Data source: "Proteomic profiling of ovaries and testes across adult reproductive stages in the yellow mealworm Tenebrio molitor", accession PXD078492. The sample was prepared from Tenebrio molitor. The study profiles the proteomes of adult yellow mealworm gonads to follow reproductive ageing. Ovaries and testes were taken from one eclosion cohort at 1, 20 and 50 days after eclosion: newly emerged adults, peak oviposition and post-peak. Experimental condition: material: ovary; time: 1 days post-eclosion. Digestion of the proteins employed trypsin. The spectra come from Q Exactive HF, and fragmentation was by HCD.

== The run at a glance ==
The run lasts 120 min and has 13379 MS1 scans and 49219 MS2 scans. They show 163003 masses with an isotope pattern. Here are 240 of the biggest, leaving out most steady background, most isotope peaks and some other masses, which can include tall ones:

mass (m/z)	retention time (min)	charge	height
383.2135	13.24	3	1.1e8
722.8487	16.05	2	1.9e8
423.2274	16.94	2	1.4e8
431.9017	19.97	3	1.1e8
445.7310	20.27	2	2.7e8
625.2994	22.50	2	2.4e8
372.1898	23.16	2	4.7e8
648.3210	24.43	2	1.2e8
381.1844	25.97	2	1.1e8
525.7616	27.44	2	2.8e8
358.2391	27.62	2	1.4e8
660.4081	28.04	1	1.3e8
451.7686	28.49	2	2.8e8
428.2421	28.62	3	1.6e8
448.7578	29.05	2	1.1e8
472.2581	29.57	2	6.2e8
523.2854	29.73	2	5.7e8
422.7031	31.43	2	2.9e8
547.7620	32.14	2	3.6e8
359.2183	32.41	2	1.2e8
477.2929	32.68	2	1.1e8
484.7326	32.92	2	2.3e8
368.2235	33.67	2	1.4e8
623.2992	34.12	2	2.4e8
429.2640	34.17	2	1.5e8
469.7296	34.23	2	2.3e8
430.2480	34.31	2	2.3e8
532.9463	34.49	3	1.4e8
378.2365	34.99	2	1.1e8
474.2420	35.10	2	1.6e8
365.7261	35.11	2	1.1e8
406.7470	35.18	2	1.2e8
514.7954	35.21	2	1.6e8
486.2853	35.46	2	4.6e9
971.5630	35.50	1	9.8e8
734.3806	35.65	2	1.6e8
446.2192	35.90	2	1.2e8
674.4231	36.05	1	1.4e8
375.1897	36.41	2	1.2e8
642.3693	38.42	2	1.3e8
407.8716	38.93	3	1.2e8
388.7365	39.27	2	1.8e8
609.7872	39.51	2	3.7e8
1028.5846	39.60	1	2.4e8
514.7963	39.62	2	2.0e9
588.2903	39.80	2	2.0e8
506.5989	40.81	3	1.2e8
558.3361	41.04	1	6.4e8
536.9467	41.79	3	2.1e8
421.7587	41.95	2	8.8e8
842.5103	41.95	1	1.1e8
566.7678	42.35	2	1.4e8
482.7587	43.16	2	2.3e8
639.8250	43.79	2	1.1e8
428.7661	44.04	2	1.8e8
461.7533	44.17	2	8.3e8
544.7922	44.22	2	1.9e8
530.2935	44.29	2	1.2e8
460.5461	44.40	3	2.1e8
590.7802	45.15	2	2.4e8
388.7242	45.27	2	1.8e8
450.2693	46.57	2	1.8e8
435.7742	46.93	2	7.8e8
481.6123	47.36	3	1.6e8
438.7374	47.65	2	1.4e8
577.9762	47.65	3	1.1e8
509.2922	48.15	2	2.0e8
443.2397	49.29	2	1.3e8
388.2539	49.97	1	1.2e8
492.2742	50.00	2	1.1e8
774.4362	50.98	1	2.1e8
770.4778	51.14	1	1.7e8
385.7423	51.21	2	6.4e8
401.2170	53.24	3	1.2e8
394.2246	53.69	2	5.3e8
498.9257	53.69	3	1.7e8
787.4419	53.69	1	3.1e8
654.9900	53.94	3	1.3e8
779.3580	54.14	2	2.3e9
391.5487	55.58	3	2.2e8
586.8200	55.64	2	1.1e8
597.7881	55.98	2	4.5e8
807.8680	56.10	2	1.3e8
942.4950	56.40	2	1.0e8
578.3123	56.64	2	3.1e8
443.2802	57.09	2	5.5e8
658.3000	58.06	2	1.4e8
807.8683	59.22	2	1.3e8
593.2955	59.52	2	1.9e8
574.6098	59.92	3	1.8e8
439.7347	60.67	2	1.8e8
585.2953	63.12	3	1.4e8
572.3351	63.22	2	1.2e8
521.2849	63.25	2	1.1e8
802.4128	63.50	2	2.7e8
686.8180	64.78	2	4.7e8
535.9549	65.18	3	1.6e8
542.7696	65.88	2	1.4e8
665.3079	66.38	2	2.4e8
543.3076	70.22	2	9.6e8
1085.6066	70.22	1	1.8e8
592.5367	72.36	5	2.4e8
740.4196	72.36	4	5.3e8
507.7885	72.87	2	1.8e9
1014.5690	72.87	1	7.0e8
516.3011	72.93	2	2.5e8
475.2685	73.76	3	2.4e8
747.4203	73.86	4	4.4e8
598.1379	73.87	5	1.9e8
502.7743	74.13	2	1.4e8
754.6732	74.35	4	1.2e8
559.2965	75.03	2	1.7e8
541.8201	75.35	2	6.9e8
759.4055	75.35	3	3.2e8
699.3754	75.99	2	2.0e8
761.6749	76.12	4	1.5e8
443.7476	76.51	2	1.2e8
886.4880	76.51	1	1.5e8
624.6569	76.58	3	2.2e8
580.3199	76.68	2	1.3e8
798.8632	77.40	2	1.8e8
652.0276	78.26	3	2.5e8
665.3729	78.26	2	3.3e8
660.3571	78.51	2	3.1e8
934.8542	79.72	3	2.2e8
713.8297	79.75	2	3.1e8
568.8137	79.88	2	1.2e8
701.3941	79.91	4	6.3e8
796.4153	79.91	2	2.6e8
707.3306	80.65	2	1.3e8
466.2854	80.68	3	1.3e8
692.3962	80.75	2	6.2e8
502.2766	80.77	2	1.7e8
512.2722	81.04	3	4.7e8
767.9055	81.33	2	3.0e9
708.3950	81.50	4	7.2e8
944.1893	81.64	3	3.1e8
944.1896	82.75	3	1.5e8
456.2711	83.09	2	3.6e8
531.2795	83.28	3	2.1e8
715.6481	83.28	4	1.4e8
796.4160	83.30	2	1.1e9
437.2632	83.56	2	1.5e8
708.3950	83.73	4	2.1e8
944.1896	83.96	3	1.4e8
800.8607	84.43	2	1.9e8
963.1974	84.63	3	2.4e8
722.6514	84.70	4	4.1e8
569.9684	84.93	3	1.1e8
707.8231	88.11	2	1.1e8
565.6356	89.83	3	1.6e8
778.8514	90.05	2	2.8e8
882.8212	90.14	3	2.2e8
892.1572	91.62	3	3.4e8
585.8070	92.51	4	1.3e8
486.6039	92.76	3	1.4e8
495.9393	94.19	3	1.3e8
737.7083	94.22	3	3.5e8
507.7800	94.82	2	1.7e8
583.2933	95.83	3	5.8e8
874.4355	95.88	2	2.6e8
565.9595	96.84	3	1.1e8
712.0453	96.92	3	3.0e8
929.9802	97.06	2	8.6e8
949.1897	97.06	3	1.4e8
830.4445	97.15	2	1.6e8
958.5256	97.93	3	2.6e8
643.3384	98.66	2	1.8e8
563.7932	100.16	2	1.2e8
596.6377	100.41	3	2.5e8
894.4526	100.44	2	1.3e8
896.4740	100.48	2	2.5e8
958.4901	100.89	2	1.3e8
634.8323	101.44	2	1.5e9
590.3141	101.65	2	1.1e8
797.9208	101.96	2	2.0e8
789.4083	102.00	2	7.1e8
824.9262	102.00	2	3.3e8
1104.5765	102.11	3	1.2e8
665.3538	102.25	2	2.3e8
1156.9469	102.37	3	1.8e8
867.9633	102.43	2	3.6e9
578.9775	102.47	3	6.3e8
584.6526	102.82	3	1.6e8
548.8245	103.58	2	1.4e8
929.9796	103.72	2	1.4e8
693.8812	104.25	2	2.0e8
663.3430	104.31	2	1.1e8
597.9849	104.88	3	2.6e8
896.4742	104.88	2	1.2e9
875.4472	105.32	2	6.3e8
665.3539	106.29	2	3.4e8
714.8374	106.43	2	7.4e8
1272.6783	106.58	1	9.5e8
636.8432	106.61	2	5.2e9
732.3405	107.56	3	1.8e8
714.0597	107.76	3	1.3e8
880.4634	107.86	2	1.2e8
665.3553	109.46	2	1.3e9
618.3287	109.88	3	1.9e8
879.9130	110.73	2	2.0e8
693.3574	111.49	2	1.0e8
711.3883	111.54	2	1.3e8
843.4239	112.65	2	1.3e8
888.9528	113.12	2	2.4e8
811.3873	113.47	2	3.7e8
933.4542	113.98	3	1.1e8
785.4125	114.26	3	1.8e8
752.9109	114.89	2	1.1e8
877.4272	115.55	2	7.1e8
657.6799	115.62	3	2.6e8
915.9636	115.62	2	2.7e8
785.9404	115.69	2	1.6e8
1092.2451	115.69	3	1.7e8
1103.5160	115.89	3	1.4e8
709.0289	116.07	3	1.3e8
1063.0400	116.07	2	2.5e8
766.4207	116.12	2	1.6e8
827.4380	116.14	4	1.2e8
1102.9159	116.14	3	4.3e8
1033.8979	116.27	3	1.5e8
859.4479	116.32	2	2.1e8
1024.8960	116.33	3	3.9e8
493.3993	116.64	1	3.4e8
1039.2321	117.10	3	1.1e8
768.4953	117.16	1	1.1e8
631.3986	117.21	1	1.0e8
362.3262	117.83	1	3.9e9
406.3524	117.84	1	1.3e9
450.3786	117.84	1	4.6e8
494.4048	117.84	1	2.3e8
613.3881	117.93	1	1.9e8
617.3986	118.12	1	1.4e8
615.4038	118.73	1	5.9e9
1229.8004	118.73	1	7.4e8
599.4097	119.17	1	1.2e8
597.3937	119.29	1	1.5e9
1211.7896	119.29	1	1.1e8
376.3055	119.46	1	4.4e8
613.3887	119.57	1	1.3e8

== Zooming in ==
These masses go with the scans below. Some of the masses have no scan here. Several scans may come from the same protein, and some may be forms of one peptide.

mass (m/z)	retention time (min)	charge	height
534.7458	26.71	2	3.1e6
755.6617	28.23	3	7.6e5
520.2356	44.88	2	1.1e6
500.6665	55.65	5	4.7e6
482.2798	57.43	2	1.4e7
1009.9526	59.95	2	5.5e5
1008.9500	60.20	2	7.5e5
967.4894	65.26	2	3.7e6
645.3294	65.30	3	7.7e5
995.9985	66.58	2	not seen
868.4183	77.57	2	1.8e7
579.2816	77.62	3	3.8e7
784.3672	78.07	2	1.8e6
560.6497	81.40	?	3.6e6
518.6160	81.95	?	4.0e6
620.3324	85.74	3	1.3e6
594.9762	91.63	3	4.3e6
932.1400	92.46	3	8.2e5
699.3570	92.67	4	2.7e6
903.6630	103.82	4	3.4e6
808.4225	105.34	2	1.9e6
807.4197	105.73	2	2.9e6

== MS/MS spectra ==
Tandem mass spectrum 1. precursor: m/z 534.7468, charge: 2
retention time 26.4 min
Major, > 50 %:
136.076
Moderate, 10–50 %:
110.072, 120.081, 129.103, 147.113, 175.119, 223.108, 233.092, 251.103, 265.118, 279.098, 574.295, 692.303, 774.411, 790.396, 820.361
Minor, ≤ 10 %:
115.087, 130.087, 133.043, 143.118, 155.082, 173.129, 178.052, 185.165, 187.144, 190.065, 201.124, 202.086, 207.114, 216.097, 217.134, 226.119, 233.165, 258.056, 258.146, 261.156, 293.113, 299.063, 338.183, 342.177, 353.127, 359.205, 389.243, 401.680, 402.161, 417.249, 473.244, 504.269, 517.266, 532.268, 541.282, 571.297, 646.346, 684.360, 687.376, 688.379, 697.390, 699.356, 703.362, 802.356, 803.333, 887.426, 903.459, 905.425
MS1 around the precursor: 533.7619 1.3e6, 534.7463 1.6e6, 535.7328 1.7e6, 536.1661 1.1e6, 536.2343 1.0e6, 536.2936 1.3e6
Sequence: YDSGAADLEK
ID confidence: near certain
From: Nascent polypeptide-associated complex subunit alpha-like UBA domain-containing protein (GEV33_013404, A0A8J6H6Z0)
Assignments: {"147.113": "y1", "389.243": "y3", "504.269": "y4", "646.346": "y6", "703.362": "y7", "790.396": "y8", "905.425": "y9", "279.098": "b2", "129.103": "y1-H2O", "130.087": "y1-NH3", "258.146": "y2-H2O", "887.426": "y9-H2O", "251.103": "a2", "216.097": "internal-SGA", "136.076": "immonium Y"}

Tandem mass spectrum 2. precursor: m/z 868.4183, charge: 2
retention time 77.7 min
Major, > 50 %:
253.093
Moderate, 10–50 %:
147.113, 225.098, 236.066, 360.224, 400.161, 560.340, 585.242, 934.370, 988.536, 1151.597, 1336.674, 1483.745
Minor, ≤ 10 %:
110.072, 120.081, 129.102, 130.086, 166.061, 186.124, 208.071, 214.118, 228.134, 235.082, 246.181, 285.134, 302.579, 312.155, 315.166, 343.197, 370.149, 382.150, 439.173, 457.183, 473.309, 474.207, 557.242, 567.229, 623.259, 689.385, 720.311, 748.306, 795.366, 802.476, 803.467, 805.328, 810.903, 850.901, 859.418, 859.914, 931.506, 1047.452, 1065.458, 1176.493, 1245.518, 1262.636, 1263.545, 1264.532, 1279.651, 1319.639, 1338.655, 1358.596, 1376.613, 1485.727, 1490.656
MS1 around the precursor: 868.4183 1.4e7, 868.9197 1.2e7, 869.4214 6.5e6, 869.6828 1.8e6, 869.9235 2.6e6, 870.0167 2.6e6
Sequence: KGQDD(cam)M(ox)WITLEQAK
ID confidence: long shot
Competing matches: KGQD(cam)DM(ox)WITLEQAK - long shot
From: Extended synaptotagmin-2 (GEV33_009007, A0A8J6HG58), if the peptide is right
Assignments under the best match: {"147.113": "y1", "689.385": "y6", "802.476": "y7", "988.536": "y8", "186.124": "b2", "748.306": "b6", "934.370": "b7", "1047.452": "b8", "795.366": "b13^2", "129.102": "y1-H2O", "130.086": "y1-NH3", "859.418": "p-H2O^2", "859.914": "p-NH3^2"}

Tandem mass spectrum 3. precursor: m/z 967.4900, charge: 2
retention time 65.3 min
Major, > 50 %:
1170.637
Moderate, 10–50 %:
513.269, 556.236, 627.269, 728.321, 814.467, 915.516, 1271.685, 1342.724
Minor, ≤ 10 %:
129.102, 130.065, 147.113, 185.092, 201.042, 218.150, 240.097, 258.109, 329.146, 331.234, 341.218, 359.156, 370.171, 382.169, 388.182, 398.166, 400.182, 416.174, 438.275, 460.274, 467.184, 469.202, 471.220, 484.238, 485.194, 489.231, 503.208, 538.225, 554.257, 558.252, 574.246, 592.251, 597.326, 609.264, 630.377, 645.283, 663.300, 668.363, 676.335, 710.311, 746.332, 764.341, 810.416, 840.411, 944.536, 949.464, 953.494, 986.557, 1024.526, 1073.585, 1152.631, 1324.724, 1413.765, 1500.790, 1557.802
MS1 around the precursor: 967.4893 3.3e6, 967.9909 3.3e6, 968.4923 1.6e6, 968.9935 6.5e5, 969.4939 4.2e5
Sequence: SSTTGSAATPSATPSGLELAK
ID confidence: near certain
From: Protein lingerer (GEV33_013963, A0A8J6H6L8)
Assignments: {"147.113": "y1", "218.150": "y2", "331.234": "y3", "460.274": "y4", "630.377": "y6", "814.467": "y8", "915.516": "y9", "986.557": "y10", "1073.585": "y11", "1170.637": "y12", "1271.685": "y13", "1342.724": "y14", "1413.765": "y15", "1500.790": "y16", "1557.802": "y17", "592.251": "b7", "663.300": "b8", "764.341": "b9", "129.102": "y1-H2O", "1152.631": "y12-H2O", "1324.724": "y14-H2O", "258.109": "b3-H2O", "359.156": "b4-H2O", "416.174": "b5-H2O", "503.208": "b6-H2O", "574.246": "b7-H2O", "645.283": "b8-H2O", "746.332": "b9-H2O", "185.092": "internal-PS", "484.238": "internal-PSGLE", "597.326": "internal-PSGLEL"}

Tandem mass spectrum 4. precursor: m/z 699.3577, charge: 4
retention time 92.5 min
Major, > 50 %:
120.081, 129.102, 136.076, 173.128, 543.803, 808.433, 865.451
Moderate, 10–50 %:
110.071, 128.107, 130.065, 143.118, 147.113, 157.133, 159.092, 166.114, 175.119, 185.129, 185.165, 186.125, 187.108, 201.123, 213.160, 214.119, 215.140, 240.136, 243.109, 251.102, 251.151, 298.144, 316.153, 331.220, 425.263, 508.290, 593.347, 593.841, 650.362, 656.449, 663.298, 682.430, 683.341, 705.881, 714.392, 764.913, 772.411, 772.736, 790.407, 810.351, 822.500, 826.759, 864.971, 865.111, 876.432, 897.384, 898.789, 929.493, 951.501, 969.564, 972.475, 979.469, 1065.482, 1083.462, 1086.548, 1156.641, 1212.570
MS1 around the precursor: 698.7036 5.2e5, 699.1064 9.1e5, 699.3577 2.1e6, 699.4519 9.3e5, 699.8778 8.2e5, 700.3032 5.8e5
Sequence: VTDYAEEKEISTQNVAGAISAIGDRR picked at isotope +1
ID confidence: near certain
From: Nascent polypeptide-associated complex subunit alpha-like UBA domain-containing protein (GEV33_013404, A0A8J6H6Z0)
Assignments: {"175.119": "y1", "331.220": "y2", "166.114": "y2^2", "508.290": "y10^2", "543.803": "y11^2", "593.347": "y12^2", "650.362": "y13^2", "714.392": "y14^2", "764.913": "y15^2", "808.433": "y16^2", "864.971": "y17^2", "929.493": "y18^2", "772.411": "y22^3", "826.759": "y23^3", "865.111": "y24^3", "898.789": "y25^3", "201.123": "b2", "316.153": "b3", "1065.482": "b9", "705.881": "y14-NH3^2", "298.144": "b3-H2O", "173.128": "a2", "157.133": "internal-AI-CO", "185.129": "internal-AI", "186.125": "internal-NV-CO", "214.119": "internal-NV", "243.109": "internal-QN", "136.076": "immonium Y", "865.451": "y24^3 iso1"}

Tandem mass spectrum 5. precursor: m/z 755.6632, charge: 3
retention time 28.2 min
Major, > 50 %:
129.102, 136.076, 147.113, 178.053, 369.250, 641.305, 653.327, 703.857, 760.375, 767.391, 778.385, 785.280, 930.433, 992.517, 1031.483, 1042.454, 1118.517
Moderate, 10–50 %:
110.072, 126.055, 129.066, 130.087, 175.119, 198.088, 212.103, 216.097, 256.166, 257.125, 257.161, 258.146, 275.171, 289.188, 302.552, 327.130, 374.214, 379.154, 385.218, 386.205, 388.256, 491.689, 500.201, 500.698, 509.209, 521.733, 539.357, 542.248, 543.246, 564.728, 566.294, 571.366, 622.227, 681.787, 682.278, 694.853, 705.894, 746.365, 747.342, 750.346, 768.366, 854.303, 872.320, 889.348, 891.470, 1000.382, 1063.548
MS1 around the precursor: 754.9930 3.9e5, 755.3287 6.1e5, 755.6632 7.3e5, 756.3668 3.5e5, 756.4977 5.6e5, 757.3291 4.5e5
Sequence: QGDNHSYSQQSTYNSYQQK picked at isotope +2
ID confidence: near certain
From: Protein lingerer (GEV33_013963, A0A8J6H6L8)
Assignments: {"147.113": "y1", "275.171": "y2", "566.294": "y4", "653.327": "y5", "930.433": "y7", "1031.483": "y8", "1118.517": "y9", "889.348": "b8", "509.209": "b9^2", "129.102": "y1-H2O", "130.087": "y1-NH3", "257.161": "y2-H2O", "258.146": "y2-NH3", "385.218": "y3-H2O", "386.205": "y3-NH3", "750.346": "y6-NH3", "622.227": "b6-NH3", "785.280": "b7-NH3", "872.320": "b8-NH3", "1000.382": "b9-NH3", "500.201": "b9-H2O^2", "500.698": "b9-NH3^2", "564.728": "b10-NH3^2", "110.072": "immonium H", "136.076": "immonium Y"}

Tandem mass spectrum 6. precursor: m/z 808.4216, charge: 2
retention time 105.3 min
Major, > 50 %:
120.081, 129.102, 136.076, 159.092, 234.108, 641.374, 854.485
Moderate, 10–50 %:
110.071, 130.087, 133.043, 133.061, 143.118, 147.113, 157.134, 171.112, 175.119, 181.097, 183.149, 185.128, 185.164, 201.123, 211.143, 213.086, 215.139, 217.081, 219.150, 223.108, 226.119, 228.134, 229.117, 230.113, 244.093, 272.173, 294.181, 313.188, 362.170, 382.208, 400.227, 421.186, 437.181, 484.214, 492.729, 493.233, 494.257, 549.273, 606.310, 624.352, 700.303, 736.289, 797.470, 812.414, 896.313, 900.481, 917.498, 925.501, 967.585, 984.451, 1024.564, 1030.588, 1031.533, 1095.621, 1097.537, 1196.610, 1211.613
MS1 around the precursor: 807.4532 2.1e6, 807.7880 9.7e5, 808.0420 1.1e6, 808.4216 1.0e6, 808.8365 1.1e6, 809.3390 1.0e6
Sequence: EYHGNVVNALVALTN picked at isotope +2
ID confidence: likely
From: Nascent polypeptide-associated complex subunit alpha-like UBA domain-containing protein (GEV33_013404, A0A8J6H6Z0), if the peptide is right
Assignments: {"133.061": "y1", "234.108": "y2", "700.303": "b6", "984.451": "b9", "492.729": "b9^2", "1097.537": "b10", "549.273": "b10^2", "1196.610": "b11", "217.081": "y2-NH3", "484.214": "b9-NH3^2", "110.071": "immonium H", "136.076": "immonium Y", "493.233": "b9^2 iso1"}

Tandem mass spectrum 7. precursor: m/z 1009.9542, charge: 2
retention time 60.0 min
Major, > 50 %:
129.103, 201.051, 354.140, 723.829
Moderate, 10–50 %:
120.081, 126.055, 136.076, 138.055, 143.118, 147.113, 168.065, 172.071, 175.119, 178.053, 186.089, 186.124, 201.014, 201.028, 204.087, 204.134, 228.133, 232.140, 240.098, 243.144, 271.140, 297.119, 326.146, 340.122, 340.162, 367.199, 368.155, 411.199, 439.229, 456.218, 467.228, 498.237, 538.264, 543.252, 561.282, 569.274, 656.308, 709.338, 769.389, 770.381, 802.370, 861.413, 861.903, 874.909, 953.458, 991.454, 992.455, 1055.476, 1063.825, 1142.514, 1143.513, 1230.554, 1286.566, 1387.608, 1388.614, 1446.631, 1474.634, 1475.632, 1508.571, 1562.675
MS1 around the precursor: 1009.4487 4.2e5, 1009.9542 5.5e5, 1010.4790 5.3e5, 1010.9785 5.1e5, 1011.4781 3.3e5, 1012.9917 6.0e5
Sequence: GGGVNASSTGSSGNDLSAMYGK picked at isotope +2
ID confidence: near certain
From: Protein lingerer (GEV33_013963, A0A8J6H6L8)
Assignments: {"147.113": "y1", "204.134": "y2", "367.199": "y3", "498.237": "y4", "569.274": "y5", "656.308": "y6", "769.389": "y7", "1055.476": "y10", "1142.514": "y11", "1286.566": "y13", "1387.608": "y14", "1474.634": "y15", "172.071": "b3", "271.140": "b4", "456.218": "b6", "543.252": "b7", "129.103": "y1-H2O", "186.124": "y2-H2O", "368.155": "b5-NH3", "243.144": "a4", "136.076": "immonium Y", "1143.513": "y11 iso1", "1388.614": "y14 iso1", "1475.632": "y15 iso1"}

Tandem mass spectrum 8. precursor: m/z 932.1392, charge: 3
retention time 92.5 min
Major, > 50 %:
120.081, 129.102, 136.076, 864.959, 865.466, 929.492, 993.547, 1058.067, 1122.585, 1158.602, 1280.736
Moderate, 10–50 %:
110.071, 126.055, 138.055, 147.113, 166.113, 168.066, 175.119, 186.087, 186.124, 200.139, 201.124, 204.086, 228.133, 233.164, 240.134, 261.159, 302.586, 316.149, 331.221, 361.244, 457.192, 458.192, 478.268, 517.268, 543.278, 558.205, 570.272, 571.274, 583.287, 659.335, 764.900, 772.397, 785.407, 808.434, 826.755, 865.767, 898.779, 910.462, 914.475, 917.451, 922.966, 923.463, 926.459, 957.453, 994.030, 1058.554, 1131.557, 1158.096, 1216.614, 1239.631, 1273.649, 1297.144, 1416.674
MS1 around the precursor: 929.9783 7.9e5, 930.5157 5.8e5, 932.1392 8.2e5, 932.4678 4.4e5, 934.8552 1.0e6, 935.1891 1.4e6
Sequence: VTDYAEEKEISTQNVAGAISAIGDRR picked at isotope +1
ID confidence: very likely
From: Nascent polypeptide-associated complex subunit alpha-like UBA domain-containing protein (GEV33_013404, A0A8J6H6Z0)
Assignments: {"175.119": "y1", "331.221": "y2", "166.113": "y2^2", "764.900": "y15^2", "808.434": "y16^2", "864.959": "y17^2", "929.492": "y18^2", "993.547": "y19^2", "1058.067": "y20^2", "1122.585": "y21^2", "1158.096": "y22^2", "1239.631": "y23^2", "826.755": "y23^3", "1297.144": "y24^2", "898.779": "y25^3", "201.124": "b2", "316.149": "b3", "228.133": "internal-VAG", "136.076": "immonium Y", "865.466": "y17^2 iso1", "1158.602": "y22^2 iso1"}

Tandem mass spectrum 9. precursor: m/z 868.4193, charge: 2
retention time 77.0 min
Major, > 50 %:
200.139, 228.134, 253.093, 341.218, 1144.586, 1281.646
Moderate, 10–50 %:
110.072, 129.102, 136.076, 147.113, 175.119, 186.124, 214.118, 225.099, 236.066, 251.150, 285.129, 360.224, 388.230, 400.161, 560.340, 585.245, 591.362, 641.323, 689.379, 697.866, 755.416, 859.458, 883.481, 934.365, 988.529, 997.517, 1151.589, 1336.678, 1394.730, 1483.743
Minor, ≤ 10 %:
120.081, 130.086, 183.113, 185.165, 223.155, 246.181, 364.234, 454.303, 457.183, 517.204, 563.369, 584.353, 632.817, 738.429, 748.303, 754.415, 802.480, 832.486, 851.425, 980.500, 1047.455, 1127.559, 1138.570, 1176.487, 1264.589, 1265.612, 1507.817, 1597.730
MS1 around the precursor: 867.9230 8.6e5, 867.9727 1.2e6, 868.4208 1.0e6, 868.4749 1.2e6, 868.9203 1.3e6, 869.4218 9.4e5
Sequence: KGQDD(cam)M(ox)WITLEQAK
ID confidence: long shot
Competing matches: KGQD(cam)DM(ox)WITLEQAK - long shot; K(cam)GQDDM(ox)WITLEQAK - long shot
From: Extended synaptotagmin-2 (GEV33_009007, A0A8J6HG58), if the peptide is right
Assignments under the best match: {"147.113": "y1", "689.379": "y6", "802.480": "y7", "988.529": "y8", "186.124": "b2", "748.303": "b6", "934.365": "b7", "1047.455": "b8", "129.102": "y1-H2O", "130.086": "y1-NH3", "200.139": "y2-H2O"}

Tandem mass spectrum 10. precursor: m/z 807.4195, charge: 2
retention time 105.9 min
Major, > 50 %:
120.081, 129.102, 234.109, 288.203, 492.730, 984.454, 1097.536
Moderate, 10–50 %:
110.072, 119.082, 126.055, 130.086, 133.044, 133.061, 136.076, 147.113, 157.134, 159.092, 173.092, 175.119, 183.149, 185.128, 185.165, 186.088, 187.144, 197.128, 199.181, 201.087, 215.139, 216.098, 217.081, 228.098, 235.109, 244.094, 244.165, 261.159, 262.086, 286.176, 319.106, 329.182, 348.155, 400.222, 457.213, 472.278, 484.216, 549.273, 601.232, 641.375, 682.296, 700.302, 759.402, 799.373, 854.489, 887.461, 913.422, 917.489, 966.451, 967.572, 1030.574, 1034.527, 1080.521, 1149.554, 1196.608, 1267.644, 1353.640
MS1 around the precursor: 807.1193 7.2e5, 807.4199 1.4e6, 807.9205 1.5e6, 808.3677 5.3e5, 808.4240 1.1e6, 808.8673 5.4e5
Sequence: EYHGNVVNALVALTN
ID confidence: near certain
From: Nascent polypeptide-associated complex subunit alpha-like UBA domain-containing protein (GEV33_013404, A0A8J6H6Z0)
Assignments: {"133.061": "y1", "234.109": "y2", "601.232": "b5", "700.302": "b6", "799.373": "b7", "913.422": "b8", "457.213": "b8^2", "984.454": "b9", "492.730": "b9^2", "1097.536": "b10", "549.273": "b10^2", "1196.608": "b11", "1267.644": "b12", "216.098": "y2-H2O", "217.081": "y2-NH3", "329.182": "y3-H2O", "400.222": "y4-H2O", "682.296": "b6-H2O", "966.451": "b9-H2O", "484.216": "b9-NH3^2", "1080.521": "b10-NH3", "157.134": "internal-AL-CO", "185.128": "internal-AL", "186.088": "internal-NA", "187.144": "internal-LT-CO", "197.128": "internal-LT-H2O", "215.139": "internal-LT", "286.176": "internal-ALT", "110.072": "immonium H", "136.076": "immonium Y"}
Probably co-isolated: TC(cam)GFDFQGALDDIR (2+), giving y1 175.119, b2 262.086, y2 288.203, b3 319.106, y7 759.402, y8 887.461, y9 1034.527, y10 1149.554, y12 1353.640

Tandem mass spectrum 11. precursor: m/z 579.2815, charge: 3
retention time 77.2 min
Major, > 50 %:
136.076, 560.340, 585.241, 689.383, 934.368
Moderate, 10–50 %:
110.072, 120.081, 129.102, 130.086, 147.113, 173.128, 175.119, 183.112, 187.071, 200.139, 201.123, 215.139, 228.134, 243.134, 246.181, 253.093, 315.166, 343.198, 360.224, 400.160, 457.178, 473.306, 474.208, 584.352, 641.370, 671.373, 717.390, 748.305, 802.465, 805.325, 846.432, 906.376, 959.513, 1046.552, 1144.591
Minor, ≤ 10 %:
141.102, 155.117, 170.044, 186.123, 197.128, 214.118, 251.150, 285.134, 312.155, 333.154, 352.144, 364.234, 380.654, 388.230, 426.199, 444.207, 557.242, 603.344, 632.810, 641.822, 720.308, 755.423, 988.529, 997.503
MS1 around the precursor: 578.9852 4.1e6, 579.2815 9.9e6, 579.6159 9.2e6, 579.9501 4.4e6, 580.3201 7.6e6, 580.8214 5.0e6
Sequence: (cam)-KGQDDM(ox)WITLEQAK
ID confidence: long shot
Competing matches: KGQDD(cam)M(ox)WITLEQAK - long shot; KGQD(cam)DM(ox)WITLEQAK - long shot
From: Extended synaptotagmin-2 (GEV33_009007, A0A8J6HG58), if the peptide is right
Assignments under the best match: {"147.113": "y1", "689.383": "y6", "802.465": "y7", "186.123": "b1", "934.368": "b7", "129.102": "y1-H2O", "130.086": "y1-NH3", "200.139": "y2-H2O", "201.123": "y2-NH3", "671.373": "y6-H2O", "906.376": "a7"}

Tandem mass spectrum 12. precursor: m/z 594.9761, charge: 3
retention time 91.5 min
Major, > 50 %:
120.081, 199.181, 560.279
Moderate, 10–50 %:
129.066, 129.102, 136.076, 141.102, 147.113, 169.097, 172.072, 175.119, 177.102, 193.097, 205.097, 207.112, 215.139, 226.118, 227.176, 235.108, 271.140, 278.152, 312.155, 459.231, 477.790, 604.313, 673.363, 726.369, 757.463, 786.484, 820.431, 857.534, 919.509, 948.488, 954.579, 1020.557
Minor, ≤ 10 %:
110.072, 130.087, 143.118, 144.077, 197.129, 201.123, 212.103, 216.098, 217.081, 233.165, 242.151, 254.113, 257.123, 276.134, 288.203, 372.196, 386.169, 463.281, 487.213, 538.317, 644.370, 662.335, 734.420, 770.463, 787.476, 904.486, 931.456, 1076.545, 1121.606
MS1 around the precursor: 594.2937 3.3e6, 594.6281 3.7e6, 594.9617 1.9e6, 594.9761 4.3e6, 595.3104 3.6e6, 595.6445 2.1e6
Sequence: no reliable match

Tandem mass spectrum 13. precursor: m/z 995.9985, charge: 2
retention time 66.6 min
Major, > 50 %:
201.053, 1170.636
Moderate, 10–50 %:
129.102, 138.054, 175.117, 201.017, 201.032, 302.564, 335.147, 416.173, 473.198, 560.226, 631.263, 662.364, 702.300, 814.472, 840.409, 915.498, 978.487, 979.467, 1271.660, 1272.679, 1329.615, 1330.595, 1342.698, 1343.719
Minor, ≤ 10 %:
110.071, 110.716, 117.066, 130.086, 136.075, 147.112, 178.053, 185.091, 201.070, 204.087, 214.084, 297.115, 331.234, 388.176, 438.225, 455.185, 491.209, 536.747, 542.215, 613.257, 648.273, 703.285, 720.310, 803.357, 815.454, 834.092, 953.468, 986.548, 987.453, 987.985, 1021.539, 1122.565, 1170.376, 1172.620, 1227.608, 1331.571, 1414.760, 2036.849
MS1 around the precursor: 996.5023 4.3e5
Sequence: unassigned

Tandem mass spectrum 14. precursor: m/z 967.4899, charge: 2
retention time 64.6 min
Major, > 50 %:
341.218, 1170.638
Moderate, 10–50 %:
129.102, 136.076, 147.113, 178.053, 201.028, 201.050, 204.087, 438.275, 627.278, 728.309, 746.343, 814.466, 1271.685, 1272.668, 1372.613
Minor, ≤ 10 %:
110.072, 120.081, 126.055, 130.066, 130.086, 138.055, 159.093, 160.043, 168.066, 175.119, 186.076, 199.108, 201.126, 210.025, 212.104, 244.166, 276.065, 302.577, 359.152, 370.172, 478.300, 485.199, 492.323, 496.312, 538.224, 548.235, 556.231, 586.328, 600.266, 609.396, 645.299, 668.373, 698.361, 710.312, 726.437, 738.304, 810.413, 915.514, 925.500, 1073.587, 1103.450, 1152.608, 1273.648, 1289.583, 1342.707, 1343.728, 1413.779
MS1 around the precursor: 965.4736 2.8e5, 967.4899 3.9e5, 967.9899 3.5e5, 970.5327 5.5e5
Same precursor as scan 3. The peaks in common include that scan's y1, y8, y9, y11, y12 and y13.
Sequence: SSTTGSAATPSATPSGLELAK
ID confidence: very likely
From: Protein lingerer (GEV33_013963, A0A8J6H6L8)
Assignments: {"147.113": "y1", "814.466": "y8", "915.514": "y9", "1073.587": "y11", "1170.638": "y12", "1271.685": "y13", "129.102": "y1-H2O", "130.086": "y1-NH3", "201.126": "y2-NH3", "359.152": "b4-H2O"}

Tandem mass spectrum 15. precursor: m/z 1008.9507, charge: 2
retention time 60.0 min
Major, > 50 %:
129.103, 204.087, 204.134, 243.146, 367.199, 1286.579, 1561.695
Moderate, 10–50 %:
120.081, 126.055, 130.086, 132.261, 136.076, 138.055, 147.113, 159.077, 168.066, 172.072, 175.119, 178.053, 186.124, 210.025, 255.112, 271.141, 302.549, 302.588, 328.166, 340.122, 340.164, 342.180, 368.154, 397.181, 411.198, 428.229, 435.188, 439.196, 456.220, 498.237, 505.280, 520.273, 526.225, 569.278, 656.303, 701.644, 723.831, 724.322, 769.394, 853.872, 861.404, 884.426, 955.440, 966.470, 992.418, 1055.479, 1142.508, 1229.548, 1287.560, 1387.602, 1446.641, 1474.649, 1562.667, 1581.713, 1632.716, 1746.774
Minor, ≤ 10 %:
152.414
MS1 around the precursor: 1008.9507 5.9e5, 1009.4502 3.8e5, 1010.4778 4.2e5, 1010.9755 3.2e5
Sequence: GGGVNASSTGSSGNDLSAMYGK
ID confidence: near certain
From: Protein lingerer (GEV33_013963, A0A8J6H6L8)
Assignments: {"147.113": "y1", "204.134": "y2", "367.199": "y3", "498.237": "y4", "569.278": "y5", "656.303": "y6", "769.394": "y7", "884.426": "y8", "1055.479": "y10", "1142.508": "y11", "1229.548": "y12", "1286.579": "y13", "1387.602": "y14", "1474.649": "y15", "1561.695": "y16", "1632.716": "y17", "1746.774": "y18", "172.072": "b3", "271.141": "b4", "456.220": "b6", "129.103": "y1-H2O", "130.086": "y1-NH3", "186.124": "y2-H2O", "368.154": "b5-NH3", "439.196": "b6-NH3", "526.225": "b7-NH3", "243.146": "a4", "159.077": "internal-AS", "342.180": "internal-GVNA", "136.076": "immonium Y"}

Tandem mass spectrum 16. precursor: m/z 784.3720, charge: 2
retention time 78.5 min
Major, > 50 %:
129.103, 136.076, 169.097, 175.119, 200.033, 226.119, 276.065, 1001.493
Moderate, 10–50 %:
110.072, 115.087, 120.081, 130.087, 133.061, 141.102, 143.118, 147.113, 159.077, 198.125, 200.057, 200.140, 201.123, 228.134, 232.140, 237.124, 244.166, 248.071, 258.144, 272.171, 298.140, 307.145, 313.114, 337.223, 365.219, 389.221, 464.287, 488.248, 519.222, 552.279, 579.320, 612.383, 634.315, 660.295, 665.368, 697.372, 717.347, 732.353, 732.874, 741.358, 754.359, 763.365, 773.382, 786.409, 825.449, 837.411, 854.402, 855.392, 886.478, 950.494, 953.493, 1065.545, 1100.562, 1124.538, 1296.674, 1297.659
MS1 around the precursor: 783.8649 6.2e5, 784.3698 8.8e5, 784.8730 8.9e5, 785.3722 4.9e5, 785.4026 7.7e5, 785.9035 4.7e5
Sequence: (cam)-DGTLGNVGYSISDGR
ID confidence: long shot
Competing matches: DC(cam)INNLGDIYNQK picked at isotope +1 - long shot; D(cam)GTLGNVGYSISDGR - long shot
From: Protein lingerer (GEV33_013963, A0A8J6H6L8), if the peptide is right
Assignments under the best match: {"175.119": "y1", "232.140": "y2", "634.315": "y6", "854.402": "y8", "1124.538": "y11", "313.114": "b3-H2O", "136.076": "immonium Y"}

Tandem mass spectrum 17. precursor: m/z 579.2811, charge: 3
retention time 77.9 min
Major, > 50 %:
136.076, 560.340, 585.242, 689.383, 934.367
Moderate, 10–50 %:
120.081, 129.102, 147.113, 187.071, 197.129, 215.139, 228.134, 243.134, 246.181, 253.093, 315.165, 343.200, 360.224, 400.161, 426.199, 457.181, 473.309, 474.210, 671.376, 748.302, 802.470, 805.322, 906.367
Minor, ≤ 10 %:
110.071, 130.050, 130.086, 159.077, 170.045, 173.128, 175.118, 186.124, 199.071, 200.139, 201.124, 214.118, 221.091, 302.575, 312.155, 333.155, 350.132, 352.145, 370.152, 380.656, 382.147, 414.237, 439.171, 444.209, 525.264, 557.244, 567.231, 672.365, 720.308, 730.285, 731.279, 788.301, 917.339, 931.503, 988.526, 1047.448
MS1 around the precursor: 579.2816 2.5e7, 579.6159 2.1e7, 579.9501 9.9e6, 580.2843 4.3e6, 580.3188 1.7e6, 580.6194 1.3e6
Sequence: (cam)-KGQDDM(ox)WITLEQAK
ID confidence: long shot
Competing matches: KGQDD(cam)M(ox)WITLEQAK - long shot; KGQD(cam)DM(ox)WITLEQAK - long shot
From: Extended synaptotagmin-2 (GEV33_009007, A0A8J6HG58), if the peptide is right
Assignments under the best match: {"147.113": "y1", "689.383": "y6", "802.470": "y7", "186.124": "b1", "748.302": "b6", "934.367": "b7", "1047.448": "b8", "129.102": "y1-H2O", "130.086": "y1-NH3", "200.139": "y2-H2O", "201.124": "y2-NH3", "671.376": "y6-H2O", "672.365": "y6-NH3", "730.285": "b6-H2O", "731.279": "b6-NH3", "917.339": "b7-NH3"}

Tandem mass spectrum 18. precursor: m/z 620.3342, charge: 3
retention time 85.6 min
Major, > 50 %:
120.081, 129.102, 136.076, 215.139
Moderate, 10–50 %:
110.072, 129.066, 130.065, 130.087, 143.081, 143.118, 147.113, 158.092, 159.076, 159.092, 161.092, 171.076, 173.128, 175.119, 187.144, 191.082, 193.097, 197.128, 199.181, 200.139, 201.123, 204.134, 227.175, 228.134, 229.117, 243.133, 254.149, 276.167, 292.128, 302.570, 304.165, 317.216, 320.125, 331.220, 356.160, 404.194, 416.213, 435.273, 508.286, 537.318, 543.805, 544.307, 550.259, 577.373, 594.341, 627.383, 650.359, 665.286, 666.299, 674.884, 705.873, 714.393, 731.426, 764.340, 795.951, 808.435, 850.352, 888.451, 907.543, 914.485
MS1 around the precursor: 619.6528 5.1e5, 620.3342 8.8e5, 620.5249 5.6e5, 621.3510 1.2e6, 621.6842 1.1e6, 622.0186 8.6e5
Sequence: EISTQNVAGAISAIGDRR picked at isotope +1
ID confidence: very likely
From: Nascent polypeptide-associated complex subunit alpha-like UBA domain-containing protein (GEV33_013404, A0A8J6H6Z0)
Assignments: {"175.119": "y1", "331.220": "y2", "508.286": "y10^2", "543.805": "y11^2", "650.359": "y13^2", "714.393": "y14^2", "808.435": "y16^2", "243.133": "b2", "158.092": "y1-NH3", "705.873": "y14-NH3^2", "215.139": "a2", "228.134": "internal-VAG", "544.307": "y11^2 iso1"}

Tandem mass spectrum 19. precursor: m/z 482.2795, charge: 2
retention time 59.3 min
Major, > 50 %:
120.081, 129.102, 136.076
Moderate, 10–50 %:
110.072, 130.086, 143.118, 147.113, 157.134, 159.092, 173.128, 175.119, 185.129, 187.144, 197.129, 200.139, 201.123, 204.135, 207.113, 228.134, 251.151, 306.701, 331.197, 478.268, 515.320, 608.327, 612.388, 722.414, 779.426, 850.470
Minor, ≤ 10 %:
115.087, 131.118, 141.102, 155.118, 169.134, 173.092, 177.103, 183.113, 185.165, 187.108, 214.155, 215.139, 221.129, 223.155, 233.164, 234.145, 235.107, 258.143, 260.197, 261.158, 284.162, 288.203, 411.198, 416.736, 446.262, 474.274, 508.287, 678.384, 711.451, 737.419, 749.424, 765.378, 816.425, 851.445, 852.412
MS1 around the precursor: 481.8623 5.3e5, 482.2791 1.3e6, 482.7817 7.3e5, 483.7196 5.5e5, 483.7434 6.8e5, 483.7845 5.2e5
Sequence: LATSIFPSK
ID confidence: near certain
From: Uncharacterized protein (GEV33_013152, A0A8J6H859)
Assignments: {"147.113": "y1", "234.145": "y2", "331.197": "y3", "478.268": "y4", "678.384": "y6", "779.426": "y7", "850.470": "y8", "185.129": "b2", "129.102": "y1-H2O", "130.086": "y1-NH3", "416.736": "y8-H2O^2", "157.134": "a2", "120.081": "immonium F"}

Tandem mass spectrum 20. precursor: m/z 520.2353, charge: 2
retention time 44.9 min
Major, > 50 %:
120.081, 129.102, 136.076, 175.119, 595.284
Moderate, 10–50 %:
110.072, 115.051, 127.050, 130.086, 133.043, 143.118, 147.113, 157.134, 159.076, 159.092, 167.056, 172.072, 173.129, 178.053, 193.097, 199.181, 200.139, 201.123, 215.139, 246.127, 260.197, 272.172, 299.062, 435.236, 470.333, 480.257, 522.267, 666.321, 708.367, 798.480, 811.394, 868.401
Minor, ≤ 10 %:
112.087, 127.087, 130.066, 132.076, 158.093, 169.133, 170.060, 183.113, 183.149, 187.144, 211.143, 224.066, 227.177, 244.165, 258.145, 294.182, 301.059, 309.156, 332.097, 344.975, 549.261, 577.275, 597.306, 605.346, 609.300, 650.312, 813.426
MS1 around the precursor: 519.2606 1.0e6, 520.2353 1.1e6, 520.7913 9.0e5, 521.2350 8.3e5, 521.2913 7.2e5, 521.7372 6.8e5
Sequence: GNC(cam)LDSFAR
ID confidence: near certain
From: Uncharacterized protein (GEV33_013152, A0A8J6H859)
Assignments: {"175.119": "y1", "480.257": "y4", "595.284": "y5", "708.367": "y6", "868.401": "y7", "172.072": "b2", "158.093": "y1-NH3", "577.275": "y5-H2O", "112.087": "immonium R-NH3", "120.081": "immonium F", "133.043": "immonium C(cam)"}

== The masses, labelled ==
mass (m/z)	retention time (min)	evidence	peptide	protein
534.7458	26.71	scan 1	YDSGAADLEK	Nascent polypeptide-associated complex subunit alpha-like UBA domain-containing protein (A0A8J6H6Z0)
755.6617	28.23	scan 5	QGDNHSYSQQSTYNSYQQK picked at isotope +2	Protein lingerer (A0A8J6H6L8)
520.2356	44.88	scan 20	GNC(cam)LDSFAR	Uncharacterized protein (A0A8J6H859)
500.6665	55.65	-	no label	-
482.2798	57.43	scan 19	LATSIFPSK	Uncharacterized protein (A0A8J6H859)
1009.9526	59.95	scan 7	GGGVNASSTGSSGNDLSAMYGK picked at isotope +2	Protein lingerer (A0A8J6H6L8)
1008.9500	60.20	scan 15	GGGVNASSTGSSGNDLSAMYGK	Protein lingerer (A0A8J6H6L8)
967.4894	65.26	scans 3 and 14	SSTTGSAATPSATPSGLELAK	Protein lingerer (A0A8J6H6L8)
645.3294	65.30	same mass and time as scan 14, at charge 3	SSTTGSAATPSATPSGLELAK	Protein lingerer (A0A8J6H6L8)
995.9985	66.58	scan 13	no label	-
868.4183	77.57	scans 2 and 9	KGQDD(cam)M(ox)WITLEQAK (only a guess)	Extended synaptotagmin-2 (A0A8J6HG58), if the peptide is right
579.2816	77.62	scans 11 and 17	(cam)-KGQDDM(ox)WITLEQAK (only a guess)	Extended synaptotagmin-2 (A0A8J6HG58), if the peptide is right
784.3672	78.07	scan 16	(cam)-DGTLGNVGYSISDGR (only a guess)	Protein lingerer (A0A8J6H6L8), if the peptide is right
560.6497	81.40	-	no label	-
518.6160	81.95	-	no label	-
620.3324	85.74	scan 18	EISTQNVAGAISAIGDRR picked at isotope +1	Nascent polypeptide-associated complex subunit alpha-like UBA domain-containing protein (A0A8J6H6Z0)
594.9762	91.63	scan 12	no label	-
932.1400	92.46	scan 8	VTDYAEEKEISTQNVAGAISAIGDRR picked at isotope +1	Nascent polypeptide-associated complex subunit alpha-like UBA domain-containing protein (A0A8J6H6Z0)
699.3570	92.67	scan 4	VTDYAEEKEISTQNVAGAISAIGDRR picked at isotope +1	Nascent polypeptide-associated complex subunit alpha-like UBA domain-containing protein (A0A8J6H6Z0)
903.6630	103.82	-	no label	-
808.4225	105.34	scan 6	EYHGNVVNALVALTN picked at isotope +2 (uncertain)	Nascent polypeptide-associated complex subunit alpha-like UBA domain-containing protein (A0A8J6H6Z0), if the peptide is right
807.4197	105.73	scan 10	EYHGNVVNALVALTN	Nascent polypeptide-associated complex subunit alpha-like UBA domain-containing protein (A0A8J6H6Z0)

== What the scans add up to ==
- Scans 1, 4, 8, 10 and 18: 4 peptides of Nascent polypeptide-associated complex subunit alpha-like UBA domain-containing protein (GEV33_013404, A0A8J6H6Z0). These scans cover residues 1775-1810 and 1854-1868 of its 1868 residues. Scan 6 may belong here too.
- Scans 3, 5, 7, 14 and 15: 3 peptides of Protein lingerer (GEV33_013963, A0A8J6H6L8). These scans cover residues 266-305 and 661-682 of its 794 residues. Scan 16 may belong here too.
- Scans 19 and 20: 2 peptides of Uncharacterized protein (GEV33_013152, A0A8J6H859). These scans cover residues 446-454 and 457-465 of its 616 residues.